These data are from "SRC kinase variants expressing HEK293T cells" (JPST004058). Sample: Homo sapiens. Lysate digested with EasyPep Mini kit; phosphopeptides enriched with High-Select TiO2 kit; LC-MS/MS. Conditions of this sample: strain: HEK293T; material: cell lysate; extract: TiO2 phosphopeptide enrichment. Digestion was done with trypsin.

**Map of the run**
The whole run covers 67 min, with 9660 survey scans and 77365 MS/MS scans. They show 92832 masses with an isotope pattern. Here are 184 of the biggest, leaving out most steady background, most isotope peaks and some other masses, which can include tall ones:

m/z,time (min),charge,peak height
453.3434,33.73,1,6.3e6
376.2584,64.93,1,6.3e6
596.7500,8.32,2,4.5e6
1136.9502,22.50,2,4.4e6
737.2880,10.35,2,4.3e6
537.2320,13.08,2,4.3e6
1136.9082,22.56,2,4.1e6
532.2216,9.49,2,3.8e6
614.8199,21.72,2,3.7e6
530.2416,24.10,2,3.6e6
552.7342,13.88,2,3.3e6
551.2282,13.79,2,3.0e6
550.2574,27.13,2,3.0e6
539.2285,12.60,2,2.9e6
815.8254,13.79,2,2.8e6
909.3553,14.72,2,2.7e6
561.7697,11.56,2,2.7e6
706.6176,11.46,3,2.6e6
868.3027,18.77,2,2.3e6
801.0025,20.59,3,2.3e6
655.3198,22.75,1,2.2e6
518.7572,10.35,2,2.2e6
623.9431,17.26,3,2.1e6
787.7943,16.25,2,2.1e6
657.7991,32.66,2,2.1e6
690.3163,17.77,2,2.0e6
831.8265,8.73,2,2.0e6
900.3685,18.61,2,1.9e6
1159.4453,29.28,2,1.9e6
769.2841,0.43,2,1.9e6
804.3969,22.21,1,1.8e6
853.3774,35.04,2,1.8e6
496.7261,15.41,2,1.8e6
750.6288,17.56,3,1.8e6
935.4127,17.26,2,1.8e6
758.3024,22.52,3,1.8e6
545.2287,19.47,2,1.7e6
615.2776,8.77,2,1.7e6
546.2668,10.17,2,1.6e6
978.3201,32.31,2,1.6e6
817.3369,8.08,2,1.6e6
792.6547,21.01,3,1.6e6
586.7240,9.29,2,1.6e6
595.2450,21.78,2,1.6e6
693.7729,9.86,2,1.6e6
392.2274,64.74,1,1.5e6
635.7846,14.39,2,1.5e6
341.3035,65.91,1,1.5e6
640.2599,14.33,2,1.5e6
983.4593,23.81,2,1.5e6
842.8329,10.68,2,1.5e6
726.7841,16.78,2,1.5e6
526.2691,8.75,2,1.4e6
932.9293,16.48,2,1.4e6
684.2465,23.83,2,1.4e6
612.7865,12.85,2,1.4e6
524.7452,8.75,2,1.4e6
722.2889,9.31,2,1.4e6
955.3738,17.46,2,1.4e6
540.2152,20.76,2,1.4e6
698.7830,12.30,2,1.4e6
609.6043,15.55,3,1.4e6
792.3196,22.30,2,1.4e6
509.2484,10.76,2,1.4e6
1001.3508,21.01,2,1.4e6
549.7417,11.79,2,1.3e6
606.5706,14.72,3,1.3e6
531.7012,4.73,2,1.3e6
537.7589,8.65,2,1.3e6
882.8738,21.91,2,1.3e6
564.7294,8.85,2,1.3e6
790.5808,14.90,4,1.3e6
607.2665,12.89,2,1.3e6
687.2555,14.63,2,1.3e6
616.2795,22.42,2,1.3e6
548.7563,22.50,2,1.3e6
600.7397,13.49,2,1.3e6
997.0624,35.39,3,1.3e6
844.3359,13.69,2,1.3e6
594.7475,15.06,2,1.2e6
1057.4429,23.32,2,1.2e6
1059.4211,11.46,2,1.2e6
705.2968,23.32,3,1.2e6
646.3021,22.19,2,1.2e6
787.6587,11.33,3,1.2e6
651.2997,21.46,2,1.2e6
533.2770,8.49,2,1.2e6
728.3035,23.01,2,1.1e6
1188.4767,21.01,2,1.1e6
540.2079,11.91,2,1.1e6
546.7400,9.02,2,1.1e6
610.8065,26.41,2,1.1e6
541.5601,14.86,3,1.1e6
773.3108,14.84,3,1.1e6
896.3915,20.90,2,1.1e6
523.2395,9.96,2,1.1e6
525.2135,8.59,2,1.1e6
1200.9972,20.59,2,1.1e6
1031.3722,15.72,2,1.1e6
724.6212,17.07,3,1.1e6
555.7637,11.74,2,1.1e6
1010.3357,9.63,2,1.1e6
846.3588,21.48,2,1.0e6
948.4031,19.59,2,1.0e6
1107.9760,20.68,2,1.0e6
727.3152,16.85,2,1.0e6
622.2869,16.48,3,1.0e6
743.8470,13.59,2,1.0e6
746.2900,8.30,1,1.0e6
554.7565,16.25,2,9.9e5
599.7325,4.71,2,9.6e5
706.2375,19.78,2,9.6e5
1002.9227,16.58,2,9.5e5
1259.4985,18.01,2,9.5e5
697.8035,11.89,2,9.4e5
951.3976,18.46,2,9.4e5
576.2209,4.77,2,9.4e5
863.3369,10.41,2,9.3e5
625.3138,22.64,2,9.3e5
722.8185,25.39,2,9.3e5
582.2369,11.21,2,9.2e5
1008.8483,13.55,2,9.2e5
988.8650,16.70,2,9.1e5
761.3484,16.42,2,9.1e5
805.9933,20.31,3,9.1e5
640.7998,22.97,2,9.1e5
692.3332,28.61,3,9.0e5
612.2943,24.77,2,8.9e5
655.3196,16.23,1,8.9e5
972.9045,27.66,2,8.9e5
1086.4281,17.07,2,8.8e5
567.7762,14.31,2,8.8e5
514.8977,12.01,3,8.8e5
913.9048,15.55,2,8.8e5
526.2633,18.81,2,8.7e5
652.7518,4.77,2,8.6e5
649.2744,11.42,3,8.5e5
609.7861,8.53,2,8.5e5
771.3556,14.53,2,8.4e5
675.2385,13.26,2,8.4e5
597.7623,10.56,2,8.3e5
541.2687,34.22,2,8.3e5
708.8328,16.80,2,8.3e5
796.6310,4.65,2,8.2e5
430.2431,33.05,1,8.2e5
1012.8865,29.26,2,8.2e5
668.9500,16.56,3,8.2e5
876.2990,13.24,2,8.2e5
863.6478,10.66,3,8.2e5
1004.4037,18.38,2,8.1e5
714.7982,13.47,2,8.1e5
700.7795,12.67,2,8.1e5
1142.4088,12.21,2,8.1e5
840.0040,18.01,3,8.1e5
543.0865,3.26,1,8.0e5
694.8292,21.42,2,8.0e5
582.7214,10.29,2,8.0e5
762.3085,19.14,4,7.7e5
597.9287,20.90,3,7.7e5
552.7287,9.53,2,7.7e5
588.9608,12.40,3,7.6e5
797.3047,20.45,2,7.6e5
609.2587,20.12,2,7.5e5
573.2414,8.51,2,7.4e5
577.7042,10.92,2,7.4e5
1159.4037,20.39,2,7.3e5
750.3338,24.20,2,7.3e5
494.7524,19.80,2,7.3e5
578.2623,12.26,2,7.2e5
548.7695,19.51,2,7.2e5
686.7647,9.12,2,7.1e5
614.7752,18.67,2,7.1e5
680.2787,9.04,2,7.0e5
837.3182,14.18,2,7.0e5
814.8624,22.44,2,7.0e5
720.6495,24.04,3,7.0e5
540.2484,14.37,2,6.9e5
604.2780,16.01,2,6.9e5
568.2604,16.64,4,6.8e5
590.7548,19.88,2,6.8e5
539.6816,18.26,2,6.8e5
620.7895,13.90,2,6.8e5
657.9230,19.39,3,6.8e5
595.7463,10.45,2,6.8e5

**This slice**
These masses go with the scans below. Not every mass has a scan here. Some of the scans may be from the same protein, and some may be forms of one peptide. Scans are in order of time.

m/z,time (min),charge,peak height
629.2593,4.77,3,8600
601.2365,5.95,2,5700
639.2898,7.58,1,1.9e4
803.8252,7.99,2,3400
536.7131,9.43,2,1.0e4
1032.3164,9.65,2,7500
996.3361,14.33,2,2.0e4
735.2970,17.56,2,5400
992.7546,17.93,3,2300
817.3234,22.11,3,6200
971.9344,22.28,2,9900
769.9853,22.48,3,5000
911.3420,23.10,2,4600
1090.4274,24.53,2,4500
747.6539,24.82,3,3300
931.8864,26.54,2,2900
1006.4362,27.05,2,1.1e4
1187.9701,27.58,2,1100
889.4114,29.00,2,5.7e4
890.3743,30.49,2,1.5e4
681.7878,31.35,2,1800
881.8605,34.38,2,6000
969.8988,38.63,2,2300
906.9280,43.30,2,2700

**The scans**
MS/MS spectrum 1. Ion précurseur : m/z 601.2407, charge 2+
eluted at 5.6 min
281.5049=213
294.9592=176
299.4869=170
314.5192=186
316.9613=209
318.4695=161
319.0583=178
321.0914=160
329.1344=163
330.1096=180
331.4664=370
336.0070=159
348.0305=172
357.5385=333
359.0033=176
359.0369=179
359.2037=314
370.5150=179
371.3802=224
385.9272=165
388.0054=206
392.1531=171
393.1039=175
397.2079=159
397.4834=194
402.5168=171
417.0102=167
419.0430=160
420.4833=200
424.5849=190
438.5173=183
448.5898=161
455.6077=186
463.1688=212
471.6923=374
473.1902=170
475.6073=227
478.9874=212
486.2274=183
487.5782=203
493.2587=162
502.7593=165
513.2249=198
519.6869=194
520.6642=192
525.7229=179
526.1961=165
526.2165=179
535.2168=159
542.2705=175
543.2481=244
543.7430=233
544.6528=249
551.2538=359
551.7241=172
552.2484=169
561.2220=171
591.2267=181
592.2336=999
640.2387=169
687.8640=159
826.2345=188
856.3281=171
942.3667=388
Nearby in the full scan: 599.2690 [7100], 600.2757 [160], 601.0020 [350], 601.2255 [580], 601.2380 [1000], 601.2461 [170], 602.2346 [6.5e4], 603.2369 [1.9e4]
Sequence: QMSSQNS(ph)PSR
How sure: 0.85
Source protein: Nuclear receptor coactivator 1 (NCOA1, Q15788)
Matched peaks:
b3-17 330.1096
y3 359.2037
y8-17^2 463.1688
y8^2 471.6923
y4 526.1961
y5-98 542.2705
precursor-98^2 552.2484
precursor-18^2 592.2336
y5 640.2387
b7-17 826.2345
y8 942.3667

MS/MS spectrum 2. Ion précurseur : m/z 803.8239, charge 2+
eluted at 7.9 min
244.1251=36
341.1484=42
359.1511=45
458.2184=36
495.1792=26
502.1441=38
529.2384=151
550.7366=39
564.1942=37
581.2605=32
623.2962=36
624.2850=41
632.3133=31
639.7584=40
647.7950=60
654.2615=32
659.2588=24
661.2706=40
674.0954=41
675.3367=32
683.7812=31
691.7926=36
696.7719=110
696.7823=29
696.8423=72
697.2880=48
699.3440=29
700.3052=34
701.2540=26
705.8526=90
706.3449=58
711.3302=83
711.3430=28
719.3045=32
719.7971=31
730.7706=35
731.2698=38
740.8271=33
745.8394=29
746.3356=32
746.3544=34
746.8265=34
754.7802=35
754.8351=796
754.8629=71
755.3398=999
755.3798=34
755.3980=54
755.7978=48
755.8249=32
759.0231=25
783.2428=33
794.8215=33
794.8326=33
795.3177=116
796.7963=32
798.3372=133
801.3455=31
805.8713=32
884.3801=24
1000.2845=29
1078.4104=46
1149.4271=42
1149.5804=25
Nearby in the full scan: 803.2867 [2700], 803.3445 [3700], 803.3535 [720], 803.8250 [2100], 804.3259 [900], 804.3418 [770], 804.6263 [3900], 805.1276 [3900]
Sequence: VDDKPSS(ph)PGDSS(ph)KK
How sure: 0.50
Could also be: VDDKPSS(ph)PGDS(ph)SKK (0.30); VDDKPS(ph)SPGDSS(ph)KK (0.05)
The doubt is over which residue is modified.
Source protein: Chromobox protein homolog 8 (CBX8, Q9HC52)
Matched peaks, taking the likeliest candidate:
b4 458.2184
y4 529.2384
y12-98^2 647.7950
y12^2 696.7719
b7-98 711.3302
b13^2 730.7706
b13^2 M+1 731.2698
precursor-98^2 754.8351
precursor-98^2 M+1 755.3398
precursor-18^2 794.8215
precursor-17^2 795.3177
y7 798.3372
b10 1078.4104
y10 1149.4271

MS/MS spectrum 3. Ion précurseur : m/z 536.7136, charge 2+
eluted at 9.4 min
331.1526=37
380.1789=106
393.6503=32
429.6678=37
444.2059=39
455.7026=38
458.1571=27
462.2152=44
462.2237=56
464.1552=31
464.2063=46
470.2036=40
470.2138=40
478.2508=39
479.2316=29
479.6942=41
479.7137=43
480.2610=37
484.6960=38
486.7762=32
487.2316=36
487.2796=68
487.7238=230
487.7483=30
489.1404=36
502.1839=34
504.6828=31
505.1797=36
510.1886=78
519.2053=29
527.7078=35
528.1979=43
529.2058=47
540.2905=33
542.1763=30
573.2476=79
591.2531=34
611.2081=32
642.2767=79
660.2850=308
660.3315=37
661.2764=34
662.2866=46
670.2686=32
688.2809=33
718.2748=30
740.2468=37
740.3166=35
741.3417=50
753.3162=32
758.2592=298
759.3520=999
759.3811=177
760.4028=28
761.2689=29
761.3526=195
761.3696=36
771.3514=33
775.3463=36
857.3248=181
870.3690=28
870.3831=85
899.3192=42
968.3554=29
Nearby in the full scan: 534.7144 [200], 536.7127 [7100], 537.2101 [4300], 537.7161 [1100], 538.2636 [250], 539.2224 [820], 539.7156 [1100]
Sequence: SQVS(ph)EEEGK
How sure: 0.99
Source protein: Protein 4.1 (EPB41, P11171)
Matched peaks:
y7-98^2 380.1789
y4-18 444.2059
y4 462.2237
b4-18 464.1552
precursor-98^2 487.7238
precursor-18^2 527.7078
precursor-17^2 528.1979
y5-18 573.2476
y5 591.2531
b5 611.2081
b6-98 642.2767
y6-98 660.2850
b6 740.2468
y6 758.2592
y7-98 759.3520
y7 857.3248
y8-17 968.3554

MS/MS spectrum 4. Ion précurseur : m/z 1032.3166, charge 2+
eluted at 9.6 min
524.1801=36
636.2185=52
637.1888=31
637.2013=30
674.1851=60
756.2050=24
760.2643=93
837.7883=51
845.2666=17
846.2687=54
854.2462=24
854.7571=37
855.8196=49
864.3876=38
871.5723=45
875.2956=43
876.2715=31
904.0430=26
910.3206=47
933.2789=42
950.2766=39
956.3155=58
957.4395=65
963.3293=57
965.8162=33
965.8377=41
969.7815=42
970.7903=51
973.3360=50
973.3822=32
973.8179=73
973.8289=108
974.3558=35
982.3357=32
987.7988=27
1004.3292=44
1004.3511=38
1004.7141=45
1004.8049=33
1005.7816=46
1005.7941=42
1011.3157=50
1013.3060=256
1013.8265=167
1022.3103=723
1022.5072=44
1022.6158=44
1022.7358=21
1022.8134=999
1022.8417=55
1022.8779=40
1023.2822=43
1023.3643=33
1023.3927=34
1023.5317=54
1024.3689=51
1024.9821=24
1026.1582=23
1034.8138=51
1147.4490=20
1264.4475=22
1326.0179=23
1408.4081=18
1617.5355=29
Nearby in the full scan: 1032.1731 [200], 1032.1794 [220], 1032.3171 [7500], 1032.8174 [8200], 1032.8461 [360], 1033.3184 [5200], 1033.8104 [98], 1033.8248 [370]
Sequence: QDC(cam)S(ph)NGC(cam)SAEC(cam)TGEGGS(ph)K
How sure: 0.30
Could also be: QDC(cam)SNGC(cam)S(ph)AEC(cam)TGEGGS(ph)K (0.15); QDC(cam)S(ph)NGC(cam)SAEC(cam)T(ph)GEGGSK (0.05)
The doubt is over which residue is modified.
Source protein: Isoform 5 of Branched-chain-amino-acid aminotransferase, cytosolic (BCAT1, P54687-5), if the peptide is right
Matched peaks, taking the likeliest candidate:
y8 875.2956
y9 1004.3292

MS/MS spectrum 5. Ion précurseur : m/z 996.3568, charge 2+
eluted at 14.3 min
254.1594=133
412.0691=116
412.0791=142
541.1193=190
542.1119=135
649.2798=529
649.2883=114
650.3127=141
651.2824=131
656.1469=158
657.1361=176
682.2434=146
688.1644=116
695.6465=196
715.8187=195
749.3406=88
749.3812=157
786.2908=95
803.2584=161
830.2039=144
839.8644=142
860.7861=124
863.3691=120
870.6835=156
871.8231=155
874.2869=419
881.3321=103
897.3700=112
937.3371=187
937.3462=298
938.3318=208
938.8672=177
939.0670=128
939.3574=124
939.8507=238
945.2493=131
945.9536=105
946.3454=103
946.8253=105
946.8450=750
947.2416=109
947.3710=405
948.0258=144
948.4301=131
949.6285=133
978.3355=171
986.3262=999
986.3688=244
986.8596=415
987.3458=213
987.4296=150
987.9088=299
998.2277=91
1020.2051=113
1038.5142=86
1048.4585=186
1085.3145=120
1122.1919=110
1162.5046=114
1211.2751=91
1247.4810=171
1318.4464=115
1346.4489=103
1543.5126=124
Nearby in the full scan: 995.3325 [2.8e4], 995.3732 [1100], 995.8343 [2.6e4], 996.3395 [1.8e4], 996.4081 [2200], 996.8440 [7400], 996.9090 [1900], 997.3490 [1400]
Sequence: ASC(cam)AEET(ph)DGGVEGEEEDK
How sure: 0.40
Could also be: AS(ph)C(cam)AEETDGGVEGEEEDK (0.20)
The doubt is over which residue is modified.
Source protein: Isoform 10 of Fragile X messenger ribonucleoprotein 1 (FMR1, Q06787-10), if the peptide is right
Matched peaks, taking the likeliest candidate:
y5 649.2798
precursor-98^2 947.3710
precursor-18^2 987.3458
y10 1048.4585

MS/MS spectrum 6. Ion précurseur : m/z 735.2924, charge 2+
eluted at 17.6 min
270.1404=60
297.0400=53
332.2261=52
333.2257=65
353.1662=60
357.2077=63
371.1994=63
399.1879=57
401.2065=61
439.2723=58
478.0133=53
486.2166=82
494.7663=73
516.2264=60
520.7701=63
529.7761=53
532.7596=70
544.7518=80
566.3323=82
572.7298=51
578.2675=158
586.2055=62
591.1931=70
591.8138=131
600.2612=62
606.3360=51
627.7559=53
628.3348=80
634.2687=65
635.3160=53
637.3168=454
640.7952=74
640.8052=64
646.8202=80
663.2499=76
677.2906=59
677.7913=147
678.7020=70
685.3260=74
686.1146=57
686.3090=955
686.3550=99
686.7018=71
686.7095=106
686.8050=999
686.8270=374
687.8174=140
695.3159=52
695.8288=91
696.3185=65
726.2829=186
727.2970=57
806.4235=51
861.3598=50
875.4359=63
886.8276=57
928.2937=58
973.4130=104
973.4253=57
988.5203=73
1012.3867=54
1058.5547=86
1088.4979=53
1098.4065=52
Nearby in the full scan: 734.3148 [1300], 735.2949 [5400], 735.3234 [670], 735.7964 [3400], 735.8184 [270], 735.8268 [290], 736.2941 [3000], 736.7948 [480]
Sequence: SES(ph)LSNC(cam)S(ph)IGKK
How sure: 0.45
Could also be: SES(ph)LS(ph)NC(cam)SIGKK (0.40)
The doubt is over which residue is modified.
Source protein: Ankyrin repeat and SAM domain-containing protein 1A (ANKS1A, Q92625)
Matched peaks, taking the likeliest candidate:
y3 332.2261
b4-98 399.1879
b5-98 486.2166
y9-98^2 494.7663
y10-98^2 578.2675
b6-98 600.2612
precursor-98^2 686.3090
precursor-18^2 726.2829
y8-98 875.4359
y8 973.4130
y9-98 988.5203

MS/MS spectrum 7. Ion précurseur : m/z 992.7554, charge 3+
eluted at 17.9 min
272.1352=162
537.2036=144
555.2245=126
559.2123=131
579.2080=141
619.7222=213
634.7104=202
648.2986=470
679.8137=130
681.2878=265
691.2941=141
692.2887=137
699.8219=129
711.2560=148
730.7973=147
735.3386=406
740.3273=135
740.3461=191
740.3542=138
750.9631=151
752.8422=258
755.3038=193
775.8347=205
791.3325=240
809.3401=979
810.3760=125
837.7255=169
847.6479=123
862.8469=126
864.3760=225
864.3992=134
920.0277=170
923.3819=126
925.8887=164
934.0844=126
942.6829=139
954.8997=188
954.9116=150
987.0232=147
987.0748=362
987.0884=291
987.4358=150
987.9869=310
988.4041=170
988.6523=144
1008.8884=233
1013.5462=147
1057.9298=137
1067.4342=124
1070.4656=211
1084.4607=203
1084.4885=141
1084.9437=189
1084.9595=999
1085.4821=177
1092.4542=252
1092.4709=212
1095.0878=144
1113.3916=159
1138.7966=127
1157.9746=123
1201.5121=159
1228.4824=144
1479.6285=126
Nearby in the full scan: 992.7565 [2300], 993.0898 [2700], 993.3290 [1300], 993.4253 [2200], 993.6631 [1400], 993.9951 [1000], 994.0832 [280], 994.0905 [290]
Sequence: QSSYSQQPYNN(deam)QGQQQNMESSGSQGGR
How sure: 0.35
Could also be: QSSYSQQPYN(deam)NQGQQQNMESSGSQGGR (0.25); QSSYSQQPYNNQGQQQN(deam)MESSGSQGGR (0.15)
The doubt is over which residue is modified.
Source protein: TATA-binding protein-associated factor 2N (TAF15, Q92804), if the peptide is right
Matched peaks, taking the likeliest candidate:
y3-17 272.1352
y11^2 555.2245
y7 648.2986
b6 681.2878
y8 735.3386
y15^2 775.8347
b7-18 791.3325
b7 809.3401
y9 864.3760
precursor-17^3 987.0748
y20^2 1084.4607
y11-17 1092.4542

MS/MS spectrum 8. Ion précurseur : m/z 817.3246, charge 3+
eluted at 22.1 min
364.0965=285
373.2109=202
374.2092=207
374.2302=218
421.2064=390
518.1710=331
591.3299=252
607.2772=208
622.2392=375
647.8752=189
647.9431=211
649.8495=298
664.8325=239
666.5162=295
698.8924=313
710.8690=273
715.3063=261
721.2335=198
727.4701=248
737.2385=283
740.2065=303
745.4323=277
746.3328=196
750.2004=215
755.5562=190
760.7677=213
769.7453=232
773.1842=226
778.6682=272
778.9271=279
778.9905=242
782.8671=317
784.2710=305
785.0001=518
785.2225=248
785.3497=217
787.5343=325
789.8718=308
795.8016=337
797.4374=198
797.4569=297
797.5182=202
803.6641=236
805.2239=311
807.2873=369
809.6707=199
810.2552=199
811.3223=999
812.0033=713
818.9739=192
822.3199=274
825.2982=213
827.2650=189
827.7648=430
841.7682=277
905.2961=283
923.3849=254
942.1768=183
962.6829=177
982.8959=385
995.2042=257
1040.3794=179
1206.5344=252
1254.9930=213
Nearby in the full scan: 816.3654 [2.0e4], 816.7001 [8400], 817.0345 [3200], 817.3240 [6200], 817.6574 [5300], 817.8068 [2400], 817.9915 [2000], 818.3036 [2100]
Sequence: EGDS(ph)EKESEKS(ph)DGDPIVDPEK
How sure: 0.25
Could also be: EGDSEKES(ph)EKS(ph)DGDPIVDPEK (0.25); EGDS(ph)EKES(ph)EKSDGDPIVDPEK (0.05)
The doubt is over which residue is modified.
Source protein: SWI/SNF complex subunit SMARCC2 (SMARCC2, Q8TAQ2), if the peptide is right
Matched peaks, taking the likeliest candidate:
y3 373.2109
b13^2 769.7453
y7 797.4374
precursor-18^3 811.3223
b14^2 827.2650

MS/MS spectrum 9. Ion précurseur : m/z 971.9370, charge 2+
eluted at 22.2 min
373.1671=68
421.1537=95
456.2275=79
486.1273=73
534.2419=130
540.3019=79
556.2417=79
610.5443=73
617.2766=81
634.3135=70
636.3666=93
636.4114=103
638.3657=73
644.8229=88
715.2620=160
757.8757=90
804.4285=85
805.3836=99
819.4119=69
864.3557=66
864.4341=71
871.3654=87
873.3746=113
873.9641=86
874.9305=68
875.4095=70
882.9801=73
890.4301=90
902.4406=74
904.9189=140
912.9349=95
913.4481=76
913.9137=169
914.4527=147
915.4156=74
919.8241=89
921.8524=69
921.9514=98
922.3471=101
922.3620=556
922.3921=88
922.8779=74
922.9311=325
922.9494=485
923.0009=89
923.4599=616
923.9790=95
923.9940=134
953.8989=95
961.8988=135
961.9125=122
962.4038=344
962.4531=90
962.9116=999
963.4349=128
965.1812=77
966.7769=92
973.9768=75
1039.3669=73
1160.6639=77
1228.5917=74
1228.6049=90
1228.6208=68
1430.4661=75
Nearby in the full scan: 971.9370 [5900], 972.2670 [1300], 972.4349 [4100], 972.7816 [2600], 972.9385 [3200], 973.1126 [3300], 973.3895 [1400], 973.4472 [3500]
Sequence: none found

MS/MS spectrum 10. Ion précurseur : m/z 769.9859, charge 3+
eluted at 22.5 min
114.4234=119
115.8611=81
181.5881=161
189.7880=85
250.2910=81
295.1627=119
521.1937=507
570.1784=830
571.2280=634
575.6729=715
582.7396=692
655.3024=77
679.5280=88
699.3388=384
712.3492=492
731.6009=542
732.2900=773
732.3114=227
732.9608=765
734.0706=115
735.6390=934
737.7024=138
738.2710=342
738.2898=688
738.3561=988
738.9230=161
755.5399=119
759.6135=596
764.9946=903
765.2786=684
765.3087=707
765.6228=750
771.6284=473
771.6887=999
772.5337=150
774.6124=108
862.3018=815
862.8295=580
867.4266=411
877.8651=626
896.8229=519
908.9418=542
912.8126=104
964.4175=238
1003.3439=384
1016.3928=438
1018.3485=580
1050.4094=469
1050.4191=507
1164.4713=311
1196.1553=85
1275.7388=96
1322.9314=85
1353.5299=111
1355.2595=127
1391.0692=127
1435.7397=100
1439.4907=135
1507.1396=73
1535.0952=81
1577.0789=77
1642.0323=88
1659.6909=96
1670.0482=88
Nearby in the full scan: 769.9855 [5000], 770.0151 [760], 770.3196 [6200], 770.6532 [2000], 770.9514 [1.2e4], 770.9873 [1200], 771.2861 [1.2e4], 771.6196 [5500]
Sequence: KTEMDKS(ph)PFNSPS(ph)PQDSPR
How sure: 0.35
Could also be: KTEMDKS(ph)PFNS(ph)PSPQDSPR (0.10); KT(ph)EMDKSPFNSPS(ph)PQDSPR (0.05); KTEMDKSPFNS(ph)PS(ph)PQDSPR (0.05)
The doubt is over which residue is modified.
Source protein: Nuclear factor 1 C-type (NFIC, P08651), if the peptide is right
Matched peaks, taking the likeliest candidate:
y10^2 582.7396
y6 699.3388
y9 1050.4191
y10 1164.4713

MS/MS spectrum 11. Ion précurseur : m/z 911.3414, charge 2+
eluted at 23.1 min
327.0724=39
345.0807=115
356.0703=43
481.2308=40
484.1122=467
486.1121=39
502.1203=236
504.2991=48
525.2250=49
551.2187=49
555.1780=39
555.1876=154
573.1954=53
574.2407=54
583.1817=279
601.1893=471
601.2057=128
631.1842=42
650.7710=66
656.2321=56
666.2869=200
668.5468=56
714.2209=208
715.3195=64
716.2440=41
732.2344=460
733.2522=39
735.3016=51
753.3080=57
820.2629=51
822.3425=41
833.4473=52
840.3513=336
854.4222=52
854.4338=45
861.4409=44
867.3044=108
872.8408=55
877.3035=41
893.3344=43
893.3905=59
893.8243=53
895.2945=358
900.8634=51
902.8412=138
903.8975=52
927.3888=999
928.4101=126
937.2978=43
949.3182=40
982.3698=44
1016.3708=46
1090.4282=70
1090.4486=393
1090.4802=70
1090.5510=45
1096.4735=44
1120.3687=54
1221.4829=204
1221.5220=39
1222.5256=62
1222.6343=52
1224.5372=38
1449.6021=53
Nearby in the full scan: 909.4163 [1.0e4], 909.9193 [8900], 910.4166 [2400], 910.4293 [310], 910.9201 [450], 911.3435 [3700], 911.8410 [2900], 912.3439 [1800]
Sequence: EY(ph)EVMYSSSC(cam)ETTR
How sure: 0.99
Source protein: La-related protein 4 (LARP4, Q71RC2)
Matched peaks:
a2 345.0807
b3-18 484.1122
b3 502.1203
a4 573.1954
b4-18 583.1817
b4 601.1893
y5 666.2869
b5-18 714.2209
b5 732.2344
y6-18 735.3016
y6 753.3080
y7-18 822.3425
y7 840.3513
a6 867.3044
b6 895.2945
precursor-17^2 902.8412
y8 927.3888
y9 1090.4486
y10 1221.4829
y12 1449.6021

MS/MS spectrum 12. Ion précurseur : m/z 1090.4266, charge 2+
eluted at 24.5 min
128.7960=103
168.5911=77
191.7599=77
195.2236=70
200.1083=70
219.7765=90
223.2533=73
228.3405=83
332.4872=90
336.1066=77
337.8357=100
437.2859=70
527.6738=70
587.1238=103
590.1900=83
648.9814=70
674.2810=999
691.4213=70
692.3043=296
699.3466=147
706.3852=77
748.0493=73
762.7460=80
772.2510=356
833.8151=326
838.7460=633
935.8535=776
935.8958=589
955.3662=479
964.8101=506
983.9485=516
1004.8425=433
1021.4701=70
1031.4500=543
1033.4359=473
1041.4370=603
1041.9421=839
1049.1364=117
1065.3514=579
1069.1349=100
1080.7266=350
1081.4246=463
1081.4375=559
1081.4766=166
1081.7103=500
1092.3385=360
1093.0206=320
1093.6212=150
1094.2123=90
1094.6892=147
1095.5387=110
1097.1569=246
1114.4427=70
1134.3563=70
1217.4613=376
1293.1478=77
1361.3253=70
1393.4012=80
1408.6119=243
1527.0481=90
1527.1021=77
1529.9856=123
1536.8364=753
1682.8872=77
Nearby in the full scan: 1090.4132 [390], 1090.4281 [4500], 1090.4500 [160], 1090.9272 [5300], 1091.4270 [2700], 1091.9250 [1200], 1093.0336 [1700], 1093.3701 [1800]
Sequence: T(ph)EMDKSPFNSPS(ph)PQDSPR
How sure: 0.20
Could also be: TEMDKS(ph)PFNSPS(ph)PQDSPR (0.20); T(ph)EMDKSPFNS(ph)PSPQDSPR (0.05); TEMDKS(ph)PFNS(ph)PSPQDSPR (0.05)
The doubt is over which residue is modified.
Source protein: Nuclear factor 1 C-type (NFIC, P08651), if the peptide is right
Matched peaks, taking the likeliest candidate:
b6-98 674.2810
y6 699.3466
b6 772.2510
precursor-98^2 1041.4370
precursor-98^2 M+1 1041.9421
precursor-18^2 1081.4246
b10 1217.4613
y12 1408.6119

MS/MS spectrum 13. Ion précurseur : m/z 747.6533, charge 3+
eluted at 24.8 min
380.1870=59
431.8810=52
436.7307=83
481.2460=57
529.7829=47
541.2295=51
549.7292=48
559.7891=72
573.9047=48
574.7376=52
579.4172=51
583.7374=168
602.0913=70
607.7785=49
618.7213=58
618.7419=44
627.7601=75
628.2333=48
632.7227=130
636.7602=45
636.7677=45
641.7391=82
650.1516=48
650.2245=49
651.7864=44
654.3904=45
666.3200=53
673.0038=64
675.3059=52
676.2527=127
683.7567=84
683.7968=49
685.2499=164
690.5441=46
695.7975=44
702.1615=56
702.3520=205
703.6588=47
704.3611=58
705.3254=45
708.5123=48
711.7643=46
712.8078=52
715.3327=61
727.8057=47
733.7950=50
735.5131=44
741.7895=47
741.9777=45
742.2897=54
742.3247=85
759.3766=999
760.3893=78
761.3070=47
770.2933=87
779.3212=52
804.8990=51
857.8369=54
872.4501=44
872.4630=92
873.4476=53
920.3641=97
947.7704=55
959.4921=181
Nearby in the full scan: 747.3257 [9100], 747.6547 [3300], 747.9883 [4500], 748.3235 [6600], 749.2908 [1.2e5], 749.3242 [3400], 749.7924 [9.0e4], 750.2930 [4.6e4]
Sequence: SSGGS(ph)EHSTEGSVSLGDGQLNR
How sure: 0.20
Could also be: S(ph)SGGSEHSTEGSVSLGDGQLNR (0.20); SSGGSEHS(ph)TEGSVSLGDGQLNR (0.15); SS(ph)GGSEHSTEGSVSLGDGQLNR (0.15)
The doubt is over which residue is modified.
Source protein: La-related protein 4 (LARP4, Q71RC2), if the peptide is right
Matched peaks, taking the likeliest candidate:
y7^2 380.1870
y8^2 436.7307
y10^2 529.7829
b13-18^2 632.7227
b13^2 641.7391
y13^2 666.3200
b14-18^2 676.2527
b14^2 685.2499
y6 702.3520
b15^2 741.7895
precursor-17^3 741.9777
b15^2 M+1 742.2897
y7 759.3766
b16-18^2 761.3070
b16^2 770.2933
y8 872.4630
b19^2 920.3641
y9 959.4921

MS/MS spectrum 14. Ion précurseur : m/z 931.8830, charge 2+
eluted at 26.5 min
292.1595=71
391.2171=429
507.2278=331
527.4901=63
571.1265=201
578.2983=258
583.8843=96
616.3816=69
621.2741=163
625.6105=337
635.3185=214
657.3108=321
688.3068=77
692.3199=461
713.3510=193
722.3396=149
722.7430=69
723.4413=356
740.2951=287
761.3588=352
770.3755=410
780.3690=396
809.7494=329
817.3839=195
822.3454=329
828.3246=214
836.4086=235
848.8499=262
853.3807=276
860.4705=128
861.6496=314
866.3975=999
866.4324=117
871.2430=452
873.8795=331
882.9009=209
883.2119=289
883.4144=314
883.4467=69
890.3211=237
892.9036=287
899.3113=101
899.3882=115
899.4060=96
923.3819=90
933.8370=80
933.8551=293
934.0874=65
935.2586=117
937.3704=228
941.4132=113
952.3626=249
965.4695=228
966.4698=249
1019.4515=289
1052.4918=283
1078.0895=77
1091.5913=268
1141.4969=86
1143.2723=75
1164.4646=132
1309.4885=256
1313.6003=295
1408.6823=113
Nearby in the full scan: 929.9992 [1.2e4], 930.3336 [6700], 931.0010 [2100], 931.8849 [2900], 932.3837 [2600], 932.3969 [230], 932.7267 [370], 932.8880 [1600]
Sequence: GYYS(ph)PYSVSGSGSTAGSR
How sure: 0.85
Source protein: Plectin (PLEC, Q15149)
Matched peaks:
y6 578.2983
y7 635.3185
y8 722.3396
y15^2 740.2951
y9-18 761.3588
y10 866.3975
precursor-98^2 882.9009
b8-98 899.3882
precursor-17^2 923.3819
y11 965.4695
y11 M+1 966.4698
y12 1052.4918

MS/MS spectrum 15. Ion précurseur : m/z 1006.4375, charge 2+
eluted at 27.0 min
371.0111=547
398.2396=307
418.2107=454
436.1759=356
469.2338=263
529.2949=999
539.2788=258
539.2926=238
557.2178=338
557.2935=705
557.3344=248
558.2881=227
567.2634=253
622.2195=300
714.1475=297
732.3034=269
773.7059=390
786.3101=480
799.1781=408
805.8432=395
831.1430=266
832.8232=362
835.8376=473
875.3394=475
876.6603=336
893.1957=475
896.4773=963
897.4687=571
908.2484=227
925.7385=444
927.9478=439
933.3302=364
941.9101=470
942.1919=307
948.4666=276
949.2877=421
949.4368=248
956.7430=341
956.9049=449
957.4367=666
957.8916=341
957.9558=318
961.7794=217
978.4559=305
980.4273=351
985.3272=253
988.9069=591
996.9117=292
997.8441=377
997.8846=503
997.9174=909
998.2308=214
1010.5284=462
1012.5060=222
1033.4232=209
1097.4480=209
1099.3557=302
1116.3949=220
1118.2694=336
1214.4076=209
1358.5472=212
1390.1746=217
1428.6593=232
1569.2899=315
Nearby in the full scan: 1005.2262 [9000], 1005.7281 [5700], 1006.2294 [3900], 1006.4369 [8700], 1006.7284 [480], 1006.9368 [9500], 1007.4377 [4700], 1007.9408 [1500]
Sequence: LLDTNPEINQS(ph)DSQDSR
How sure: 0.35
Could also be: LLDTNPEINQSDS(ph)QDSR (0.35); LLDTNPEINQSDSQDS(ph)R (0.20)
The doubt is over which residue is modified.
Source protein: E3 ubiquitin-protein ligase TRIP12 (TRIP12, Q14669)
Matched peaks, taking the likeliest candidate:
b5-18 539.2788
b5 557.2935
y14^2 835.8376
b8 896.4773
precursor-98^2 957.4367
y8-17 985.3272
precursor-17^2 997.9174
b9 1010.5284
y9-17 1099.3557
y9 1116.3949
y11 1358.5472

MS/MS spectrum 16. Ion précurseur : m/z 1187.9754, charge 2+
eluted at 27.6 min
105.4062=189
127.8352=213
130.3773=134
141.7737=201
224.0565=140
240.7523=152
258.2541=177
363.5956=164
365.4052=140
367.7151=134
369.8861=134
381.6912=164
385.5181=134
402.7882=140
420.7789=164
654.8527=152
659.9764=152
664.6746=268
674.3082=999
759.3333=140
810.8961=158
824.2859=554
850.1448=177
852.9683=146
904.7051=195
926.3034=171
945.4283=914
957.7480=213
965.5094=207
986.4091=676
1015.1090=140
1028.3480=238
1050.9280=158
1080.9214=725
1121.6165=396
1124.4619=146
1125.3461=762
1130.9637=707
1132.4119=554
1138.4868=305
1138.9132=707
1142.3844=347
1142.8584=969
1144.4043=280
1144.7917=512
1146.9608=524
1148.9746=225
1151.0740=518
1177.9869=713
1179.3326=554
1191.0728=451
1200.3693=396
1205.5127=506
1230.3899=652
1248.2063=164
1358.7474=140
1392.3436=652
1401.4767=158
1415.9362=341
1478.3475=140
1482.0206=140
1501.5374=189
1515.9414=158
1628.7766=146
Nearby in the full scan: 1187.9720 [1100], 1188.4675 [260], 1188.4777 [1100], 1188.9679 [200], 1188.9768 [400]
Sequence: S(ph)DVSDIGSDNC(cam)SLADEEQTPR
How sure: 0.50
Could also be: SDVSDIGSDNC(cam)S(ph)LADEEQTPR (0.05)
The doubt is over which residue is modified.
Source protein: Brefeldin A-inhibited guanine nucleotide-exchange protein 3 (ARFGEF3, Q5TH69), if the peptide is right
Matched peaks, taking the likeliest candidate:
y8 945.4283
b11-98 1132.4119
b11 1230.3899
b14 1501.5374

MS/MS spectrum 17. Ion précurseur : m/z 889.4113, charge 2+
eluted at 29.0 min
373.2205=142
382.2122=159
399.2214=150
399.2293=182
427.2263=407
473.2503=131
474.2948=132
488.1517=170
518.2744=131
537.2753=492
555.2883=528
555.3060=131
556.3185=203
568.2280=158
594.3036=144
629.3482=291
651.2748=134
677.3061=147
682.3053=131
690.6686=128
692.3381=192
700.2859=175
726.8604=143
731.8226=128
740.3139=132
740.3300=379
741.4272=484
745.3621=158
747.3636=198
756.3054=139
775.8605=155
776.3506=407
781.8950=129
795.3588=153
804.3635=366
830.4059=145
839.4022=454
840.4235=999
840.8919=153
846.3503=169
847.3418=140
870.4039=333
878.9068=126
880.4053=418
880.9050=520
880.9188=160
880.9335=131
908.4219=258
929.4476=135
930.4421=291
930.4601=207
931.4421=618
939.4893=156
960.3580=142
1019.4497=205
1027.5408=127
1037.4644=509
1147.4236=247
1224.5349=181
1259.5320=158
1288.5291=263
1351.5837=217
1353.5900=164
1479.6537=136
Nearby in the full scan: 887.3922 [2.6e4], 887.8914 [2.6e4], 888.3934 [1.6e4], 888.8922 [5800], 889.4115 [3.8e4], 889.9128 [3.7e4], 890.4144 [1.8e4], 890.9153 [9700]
Sequence: GLGAGAGAGEES(ph)PATSLPR
How sure: 0.90
Source protein: Membrane-associated progesterone receptor component 2 (PGRMC2, O15173)
Matched peaks:
internal TSLP 399.2214
b6 427.2263
b8-18 537.2753
b8 555.2883
y5-17 556.3185
b9-18 594.3036
y16-98^2 726.8604
y15-17^2 731.8226
y15^2 740.3300
y7 741.4272
y16^2 775.8605
y17-18^2 795.3588
y17^2 804.3635
precursor-98^2 840.4235
b11 870.4039
precursor-18^2 880.4053
precursor-17^2 880.9050
y8 908.4219
y9-98 939.4893
y9-18 1019.4497
y9 1037.4644
b15-18 1288.5291
y13 1351.5837
y15 1479.6537

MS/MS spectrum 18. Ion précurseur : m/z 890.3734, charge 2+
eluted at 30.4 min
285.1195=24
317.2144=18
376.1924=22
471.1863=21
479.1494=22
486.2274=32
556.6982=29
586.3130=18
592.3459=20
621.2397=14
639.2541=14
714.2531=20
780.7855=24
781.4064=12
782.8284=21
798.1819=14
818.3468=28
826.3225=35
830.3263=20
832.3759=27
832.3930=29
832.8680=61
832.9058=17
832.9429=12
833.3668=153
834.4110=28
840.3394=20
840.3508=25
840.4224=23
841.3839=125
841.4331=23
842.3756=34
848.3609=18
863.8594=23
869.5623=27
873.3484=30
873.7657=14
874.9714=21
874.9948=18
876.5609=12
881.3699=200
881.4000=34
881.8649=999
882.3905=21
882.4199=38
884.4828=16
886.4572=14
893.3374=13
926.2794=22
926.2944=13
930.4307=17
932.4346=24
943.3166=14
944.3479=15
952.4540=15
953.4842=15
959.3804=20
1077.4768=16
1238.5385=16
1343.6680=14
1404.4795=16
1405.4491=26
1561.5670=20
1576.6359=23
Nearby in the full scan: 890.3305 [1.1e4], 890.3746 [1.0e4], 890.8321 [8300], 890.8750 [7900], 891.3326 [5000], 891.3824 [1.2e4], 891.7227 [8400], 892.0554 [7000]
Sequence: QSS(ph)SSRDDNMFQIGK
How sure: 0.55
Could also be: QSSSS(ph)RDDNMFQIGK (0.20); QSSS(ph)SRDDNMFQIGK (0.20)
The doubt is over which residue is modified.
Source protein: Activated RNA polymerase II transcriptional coactivator p15 (SUB1, P53999)
Matched peaks, taking the likeliest candidate:
b3-98 285.1195
y3 317.2144
y5 592.3459
y13^2 782.8284
precursor-98^2 841.3839
precursor-18^2 881.3699
precursor-17^2 881.8649
b8-17 926.2944
b8 943.3166
y8 952.4540
b9-98 959.3804

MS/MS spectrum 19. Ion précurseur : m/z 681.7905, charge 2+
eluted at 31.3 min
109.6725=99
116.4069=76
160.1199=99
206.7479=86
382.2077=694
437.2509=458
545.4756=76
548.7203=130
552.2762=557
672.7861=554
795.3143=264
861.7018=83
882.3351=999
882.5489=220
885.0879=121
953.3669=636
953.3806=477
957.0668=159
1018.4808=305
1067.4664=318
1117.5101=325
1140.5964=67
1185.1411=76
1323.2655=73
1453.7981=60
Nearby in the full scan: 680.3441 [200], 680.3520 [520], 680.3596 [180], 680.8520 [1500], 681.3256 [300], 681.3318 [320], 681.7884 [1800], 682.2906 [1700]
Sequence: (pyro)-QQGLASY(ph)DYVR
How sure: 0.98
Source protein: Plectin (PLEC, Q15149)
Matched peaks:
y3 437.2509
y4 552.2762
precursor-18^2 672.7861
y5 795.3143
y6 882.3351
y7 953.3806

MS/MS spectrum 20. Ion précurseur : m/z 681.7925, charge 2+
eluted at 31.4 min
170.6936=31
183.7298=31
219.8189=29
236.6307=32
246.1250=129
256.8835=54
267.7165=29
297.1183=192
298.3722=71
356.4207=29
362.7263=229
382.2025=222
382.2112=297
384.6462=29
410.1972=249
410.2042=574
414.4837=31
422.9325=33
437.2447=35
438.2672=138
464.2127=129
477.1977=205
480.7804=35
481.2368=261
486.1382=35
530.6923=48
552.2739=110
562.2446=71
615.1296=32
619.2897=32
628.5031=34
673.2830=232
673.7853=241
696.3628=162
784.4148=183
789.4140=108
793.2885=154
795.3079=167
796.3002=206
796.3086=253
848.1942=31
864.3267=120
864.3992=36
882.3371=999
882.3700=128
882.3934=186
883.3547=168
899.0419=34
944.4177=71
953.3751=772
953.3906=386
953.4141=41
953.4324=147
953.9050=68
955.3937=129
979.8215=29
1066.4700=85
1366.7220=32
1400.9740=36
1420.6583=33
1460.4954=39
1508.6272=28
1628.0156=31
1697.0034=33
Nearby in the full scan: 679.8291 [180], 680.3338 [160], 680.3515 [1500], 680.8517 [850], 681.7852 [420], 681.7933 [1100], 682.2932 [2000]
The same precursor as scan 19 and at about the same time. The peaks in common include scan 19's y3, y4, y5, y6 and y7.
Sequence: (pyro)-QQGLASY(ph)DYVR
How sure: 0.99
Source protein: Plectin (PLEC, Q15149)
Matched peaks:
b3 297.1183
a4 382.2112
b4 410.2042
y3 437.2447
b5-17 464.2127
y7^2 477.1977
b5 481.2368
y4 552.2739
y9^2 562.2446
precursor-17^2 673.2830
precursor-17^2 M+1 673.7853
b7-18 793.2885
y5 795.3079
y6-18 864.3267
y6 882.3371
y7 953.3751
y8 1066.4700

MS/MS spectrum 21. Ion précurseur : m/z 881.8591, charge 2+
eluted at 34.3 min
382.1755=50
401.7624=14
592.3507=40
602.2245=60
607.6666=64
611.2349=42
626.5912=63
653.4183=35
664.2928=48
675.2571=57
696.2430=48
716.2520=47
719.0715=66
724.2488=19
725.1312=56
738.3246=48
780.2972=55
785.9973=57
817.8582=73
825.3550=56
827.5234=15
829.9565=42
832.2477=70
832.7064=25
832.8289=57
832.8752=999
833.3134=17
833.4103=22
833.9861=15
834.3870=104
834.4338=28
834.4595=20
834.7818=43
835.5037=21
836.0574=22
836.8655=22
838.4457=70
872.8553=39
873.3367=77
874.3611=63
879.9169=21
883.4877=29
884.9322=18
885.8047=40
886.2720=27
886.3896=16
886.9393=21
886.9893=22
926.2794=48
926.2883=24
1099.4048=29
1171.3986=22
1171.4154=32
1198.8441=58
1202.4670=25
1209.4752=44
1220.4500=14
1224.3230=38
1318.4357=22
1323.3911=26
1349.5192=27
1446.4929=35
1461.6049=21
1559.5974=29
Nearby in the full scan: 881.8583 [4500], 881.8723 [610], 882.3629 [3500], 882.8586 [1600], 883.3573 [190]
Sequence: (pyro)-QS(ph)SSSRDDNMFQIGK
How sure: 0.30
Could also be: (pyro)-QSS(ph)SSRDDNMFQIGK (0.25); (pyro)-QSSS(ph)SRDDNMFQIGK (0.20); (pyro)-QSSSS(ph)RDDNMFQIGK (0.15)
The doubt is over which residue is modified.
Source protein: Activated RNA polymerase II transcriptional coactivator p15 (SUB1, P53999)
Matched peaks, taking the likeliest candidate:
y5 592.3507
b6 696.2430
b13^2 780.2972
precursor-98^2 832.8752
precursor-18^2 872.8553
precursor-17^2 873.3367
b8 926.2883
b11-98 1220.4500
b11 1318.4357
b12 1446.4929
b13-98 1461.6049
b13 1559.5974

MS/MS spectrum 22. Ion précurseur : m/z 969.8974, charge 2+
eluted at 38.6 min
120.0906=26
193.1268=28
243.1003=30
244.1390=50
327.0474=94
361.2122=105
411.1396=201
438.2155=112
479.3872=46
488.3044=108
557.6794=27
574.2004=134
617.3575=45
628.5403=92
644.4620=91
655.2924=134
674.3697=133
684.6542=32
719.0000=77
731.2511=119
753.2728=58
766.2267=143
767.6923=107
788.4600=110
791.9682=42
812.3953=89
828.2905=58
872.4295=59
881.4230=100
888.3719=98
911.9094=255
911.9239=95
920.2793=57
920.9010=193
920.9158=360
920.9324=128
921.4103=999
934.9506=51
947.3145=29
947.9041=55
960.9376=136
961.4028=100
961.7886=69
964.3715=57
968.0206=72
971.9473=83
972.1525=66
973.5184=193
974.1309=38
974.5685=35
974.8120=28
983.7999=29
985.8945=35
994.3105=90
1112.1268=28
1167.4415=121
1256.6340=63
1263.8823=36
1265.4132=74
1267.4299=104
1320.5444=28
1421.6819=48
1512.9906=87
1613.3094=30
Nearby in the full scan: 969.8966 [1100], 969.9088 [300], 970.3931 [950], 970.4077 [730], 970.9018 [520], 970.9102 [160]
Sequence: RSS(ph)WSS(ph)DEGIGEVLEK
How sure: 0.45
Could also be: RSS(ph)WS(ph)SDEGIGEVLEK (0.20); RSSWS(ph)S(ph)DEGIGEVLEK (0.15); RS(ph)SWSS(ph)DEGIGEVLEK (0.05)
The doubt is over which residue is modified.
Source protein: Transmembrane protein 94 (TMEM94, Q12767)
Matched peaks, taking the likeliest candidate:
b2 244.1390
b3 411.1396
y4 488.3044
y5 617.3575
y6 674.3697
b6-98 753.2728
precursor-98^2 920.9158
precursor-17^2 961.4028
y9 973.5184
b10-98 1167.4415
b10 1265.4132

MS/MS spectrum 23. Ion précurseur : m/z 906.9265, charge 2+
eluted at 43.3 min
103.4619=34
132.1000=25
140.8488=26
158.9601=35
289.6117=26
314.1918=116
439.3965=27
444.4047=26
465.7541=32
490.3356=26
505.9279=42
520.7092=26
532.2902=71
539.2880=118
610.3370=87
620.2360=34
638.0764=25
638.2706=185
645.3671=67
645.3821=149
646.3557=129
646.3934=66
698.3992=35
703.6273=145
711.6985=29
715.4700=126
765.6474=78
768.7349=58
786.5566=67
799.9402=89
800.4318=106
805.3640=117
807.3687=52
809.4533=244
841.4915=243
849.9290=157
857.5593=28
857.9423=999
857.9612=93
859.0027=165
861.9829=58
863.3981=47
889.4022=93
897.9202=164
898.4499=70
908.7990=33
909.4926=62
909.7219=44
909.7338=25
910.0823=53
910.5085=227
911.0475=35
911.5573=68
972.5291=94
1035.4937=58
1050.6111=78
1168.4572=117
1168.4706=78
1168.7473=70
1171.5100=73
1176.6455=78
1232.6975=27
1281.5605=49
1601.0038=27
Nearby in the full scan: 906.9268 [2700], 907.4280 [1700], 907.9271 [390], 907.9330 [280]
Sequence: RIDFIPVS(ph)PAPS(ph)PTR
How sure: 0.70
Could also be: RIDFIPVS(ph)PAPSPT(ph)R (0.20)
The doubt is over which residue is modified.
Source protein: PPP2R1A-PPP2R2A-interacting phosphatase regulator 1 (PABIR1, Q96E09)
Matched peaks, taking the likeliest candidate:
b4 532.2902
y5-98 539.2880
y6-98 610.3370
y5-17 620.2360
b5 645.3671
y7 805.3640
b7 841.4915
precursor-98^2 857.9423
precursor-18^2 897.9202
b8-98 910.5085
y10 1168.4706
y11 1281.5605

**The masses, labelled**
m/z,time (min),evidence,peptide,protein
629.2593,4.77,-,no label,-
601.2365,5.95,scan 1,QMSSQNS(ph)PSR,NCOA1
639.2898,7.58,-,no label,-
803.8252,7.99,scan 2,VDDKPSS(ph)PGDSS(ph)KK (site uncertain),CBX8
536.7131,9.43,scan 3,SQVS(ph)EEEGK,EPB41
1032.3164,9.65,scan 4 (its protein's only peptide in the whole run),QDC(cam)S(ph)NGC(cam)SAEC(cam)TGEGGS(ph)K (only a guess),"BCAT1, if the peptide is right (rests on one peptide)"
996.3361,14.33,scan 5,ASC(cam)AEET(ph)DGGVEGEEEDK (only a guess),"FMR1, if the peptide is right"
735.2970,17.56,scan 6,SES(ph)LSNC(cam)S(ph)IGKK (site uncertain),ANKS1A
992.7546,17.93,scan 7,QSSYSQQPYNN(deam)QGQQQNMESSGSQGGR (only a guess),"TAF15, if the peptide is right"
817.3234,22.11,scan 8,EGDS(ph)EKESEKS(ph)DGDPIVDPEK (only a guess),"SMARCC2, if the peptide is right"
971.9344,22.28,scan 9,no label,-
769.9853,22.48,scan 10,KTEMDKS(ph)PFNSPS(ph)PQDSPR (only a guess),"NFIC, if the peptide is right"
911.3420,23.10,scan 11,EY(ph)EVMYSSSC(cam)ETTR,LARP4
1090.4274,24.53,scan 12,T(ph)EMDKSPFNSPS(ph)PQDSPR (only a guess),"NFIC, if the peptide is right"
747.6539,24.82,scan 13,SSGGS(ph)EHSTEGSVSLGDGQLNR (only a guess),"LARP4, if the peptide is right"
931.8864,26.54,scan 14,GYYS(ph)PYSVSGSGSTAGSR,PLEC
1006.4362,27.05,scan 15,LLDTNPEINQS(ph)DSQDSR (site uncertain),TRIP12
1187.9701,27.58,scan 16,S(ph)DVSDIGSDNC(cam)SLADEEQTPR (only a guess),"ARFGEF3, if the peptide is right"
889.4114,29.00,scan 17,GLGAGAGAGEES(ph)PATSLPR,PGRMC2
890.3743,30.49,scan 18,QSS(ph)SSRDDNMFQIGK (site uncertain),SUB1
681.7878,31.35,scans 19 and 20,(pyro)-QQGLASY(ph)DYVR,PLEC
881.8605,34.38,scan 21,(pyro)-QS(ph)SSSRDDNMFQIGK (site uncertain),SUB1
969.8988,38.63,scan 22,RSS(ph)WSS(ph)DEGIGEVLEK (site uncertain),TMEM94
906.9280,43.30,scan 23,RIDFIPVS(ph)PAPS(ph)PTR (site uncertain),PABIR1

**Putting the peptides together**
- Scans 14, 19 and 20: 2 peptides of Plectin (PLEC, Q15149). These scans cover residues 3771-3781 and 4610-4627 of its 4684 residues.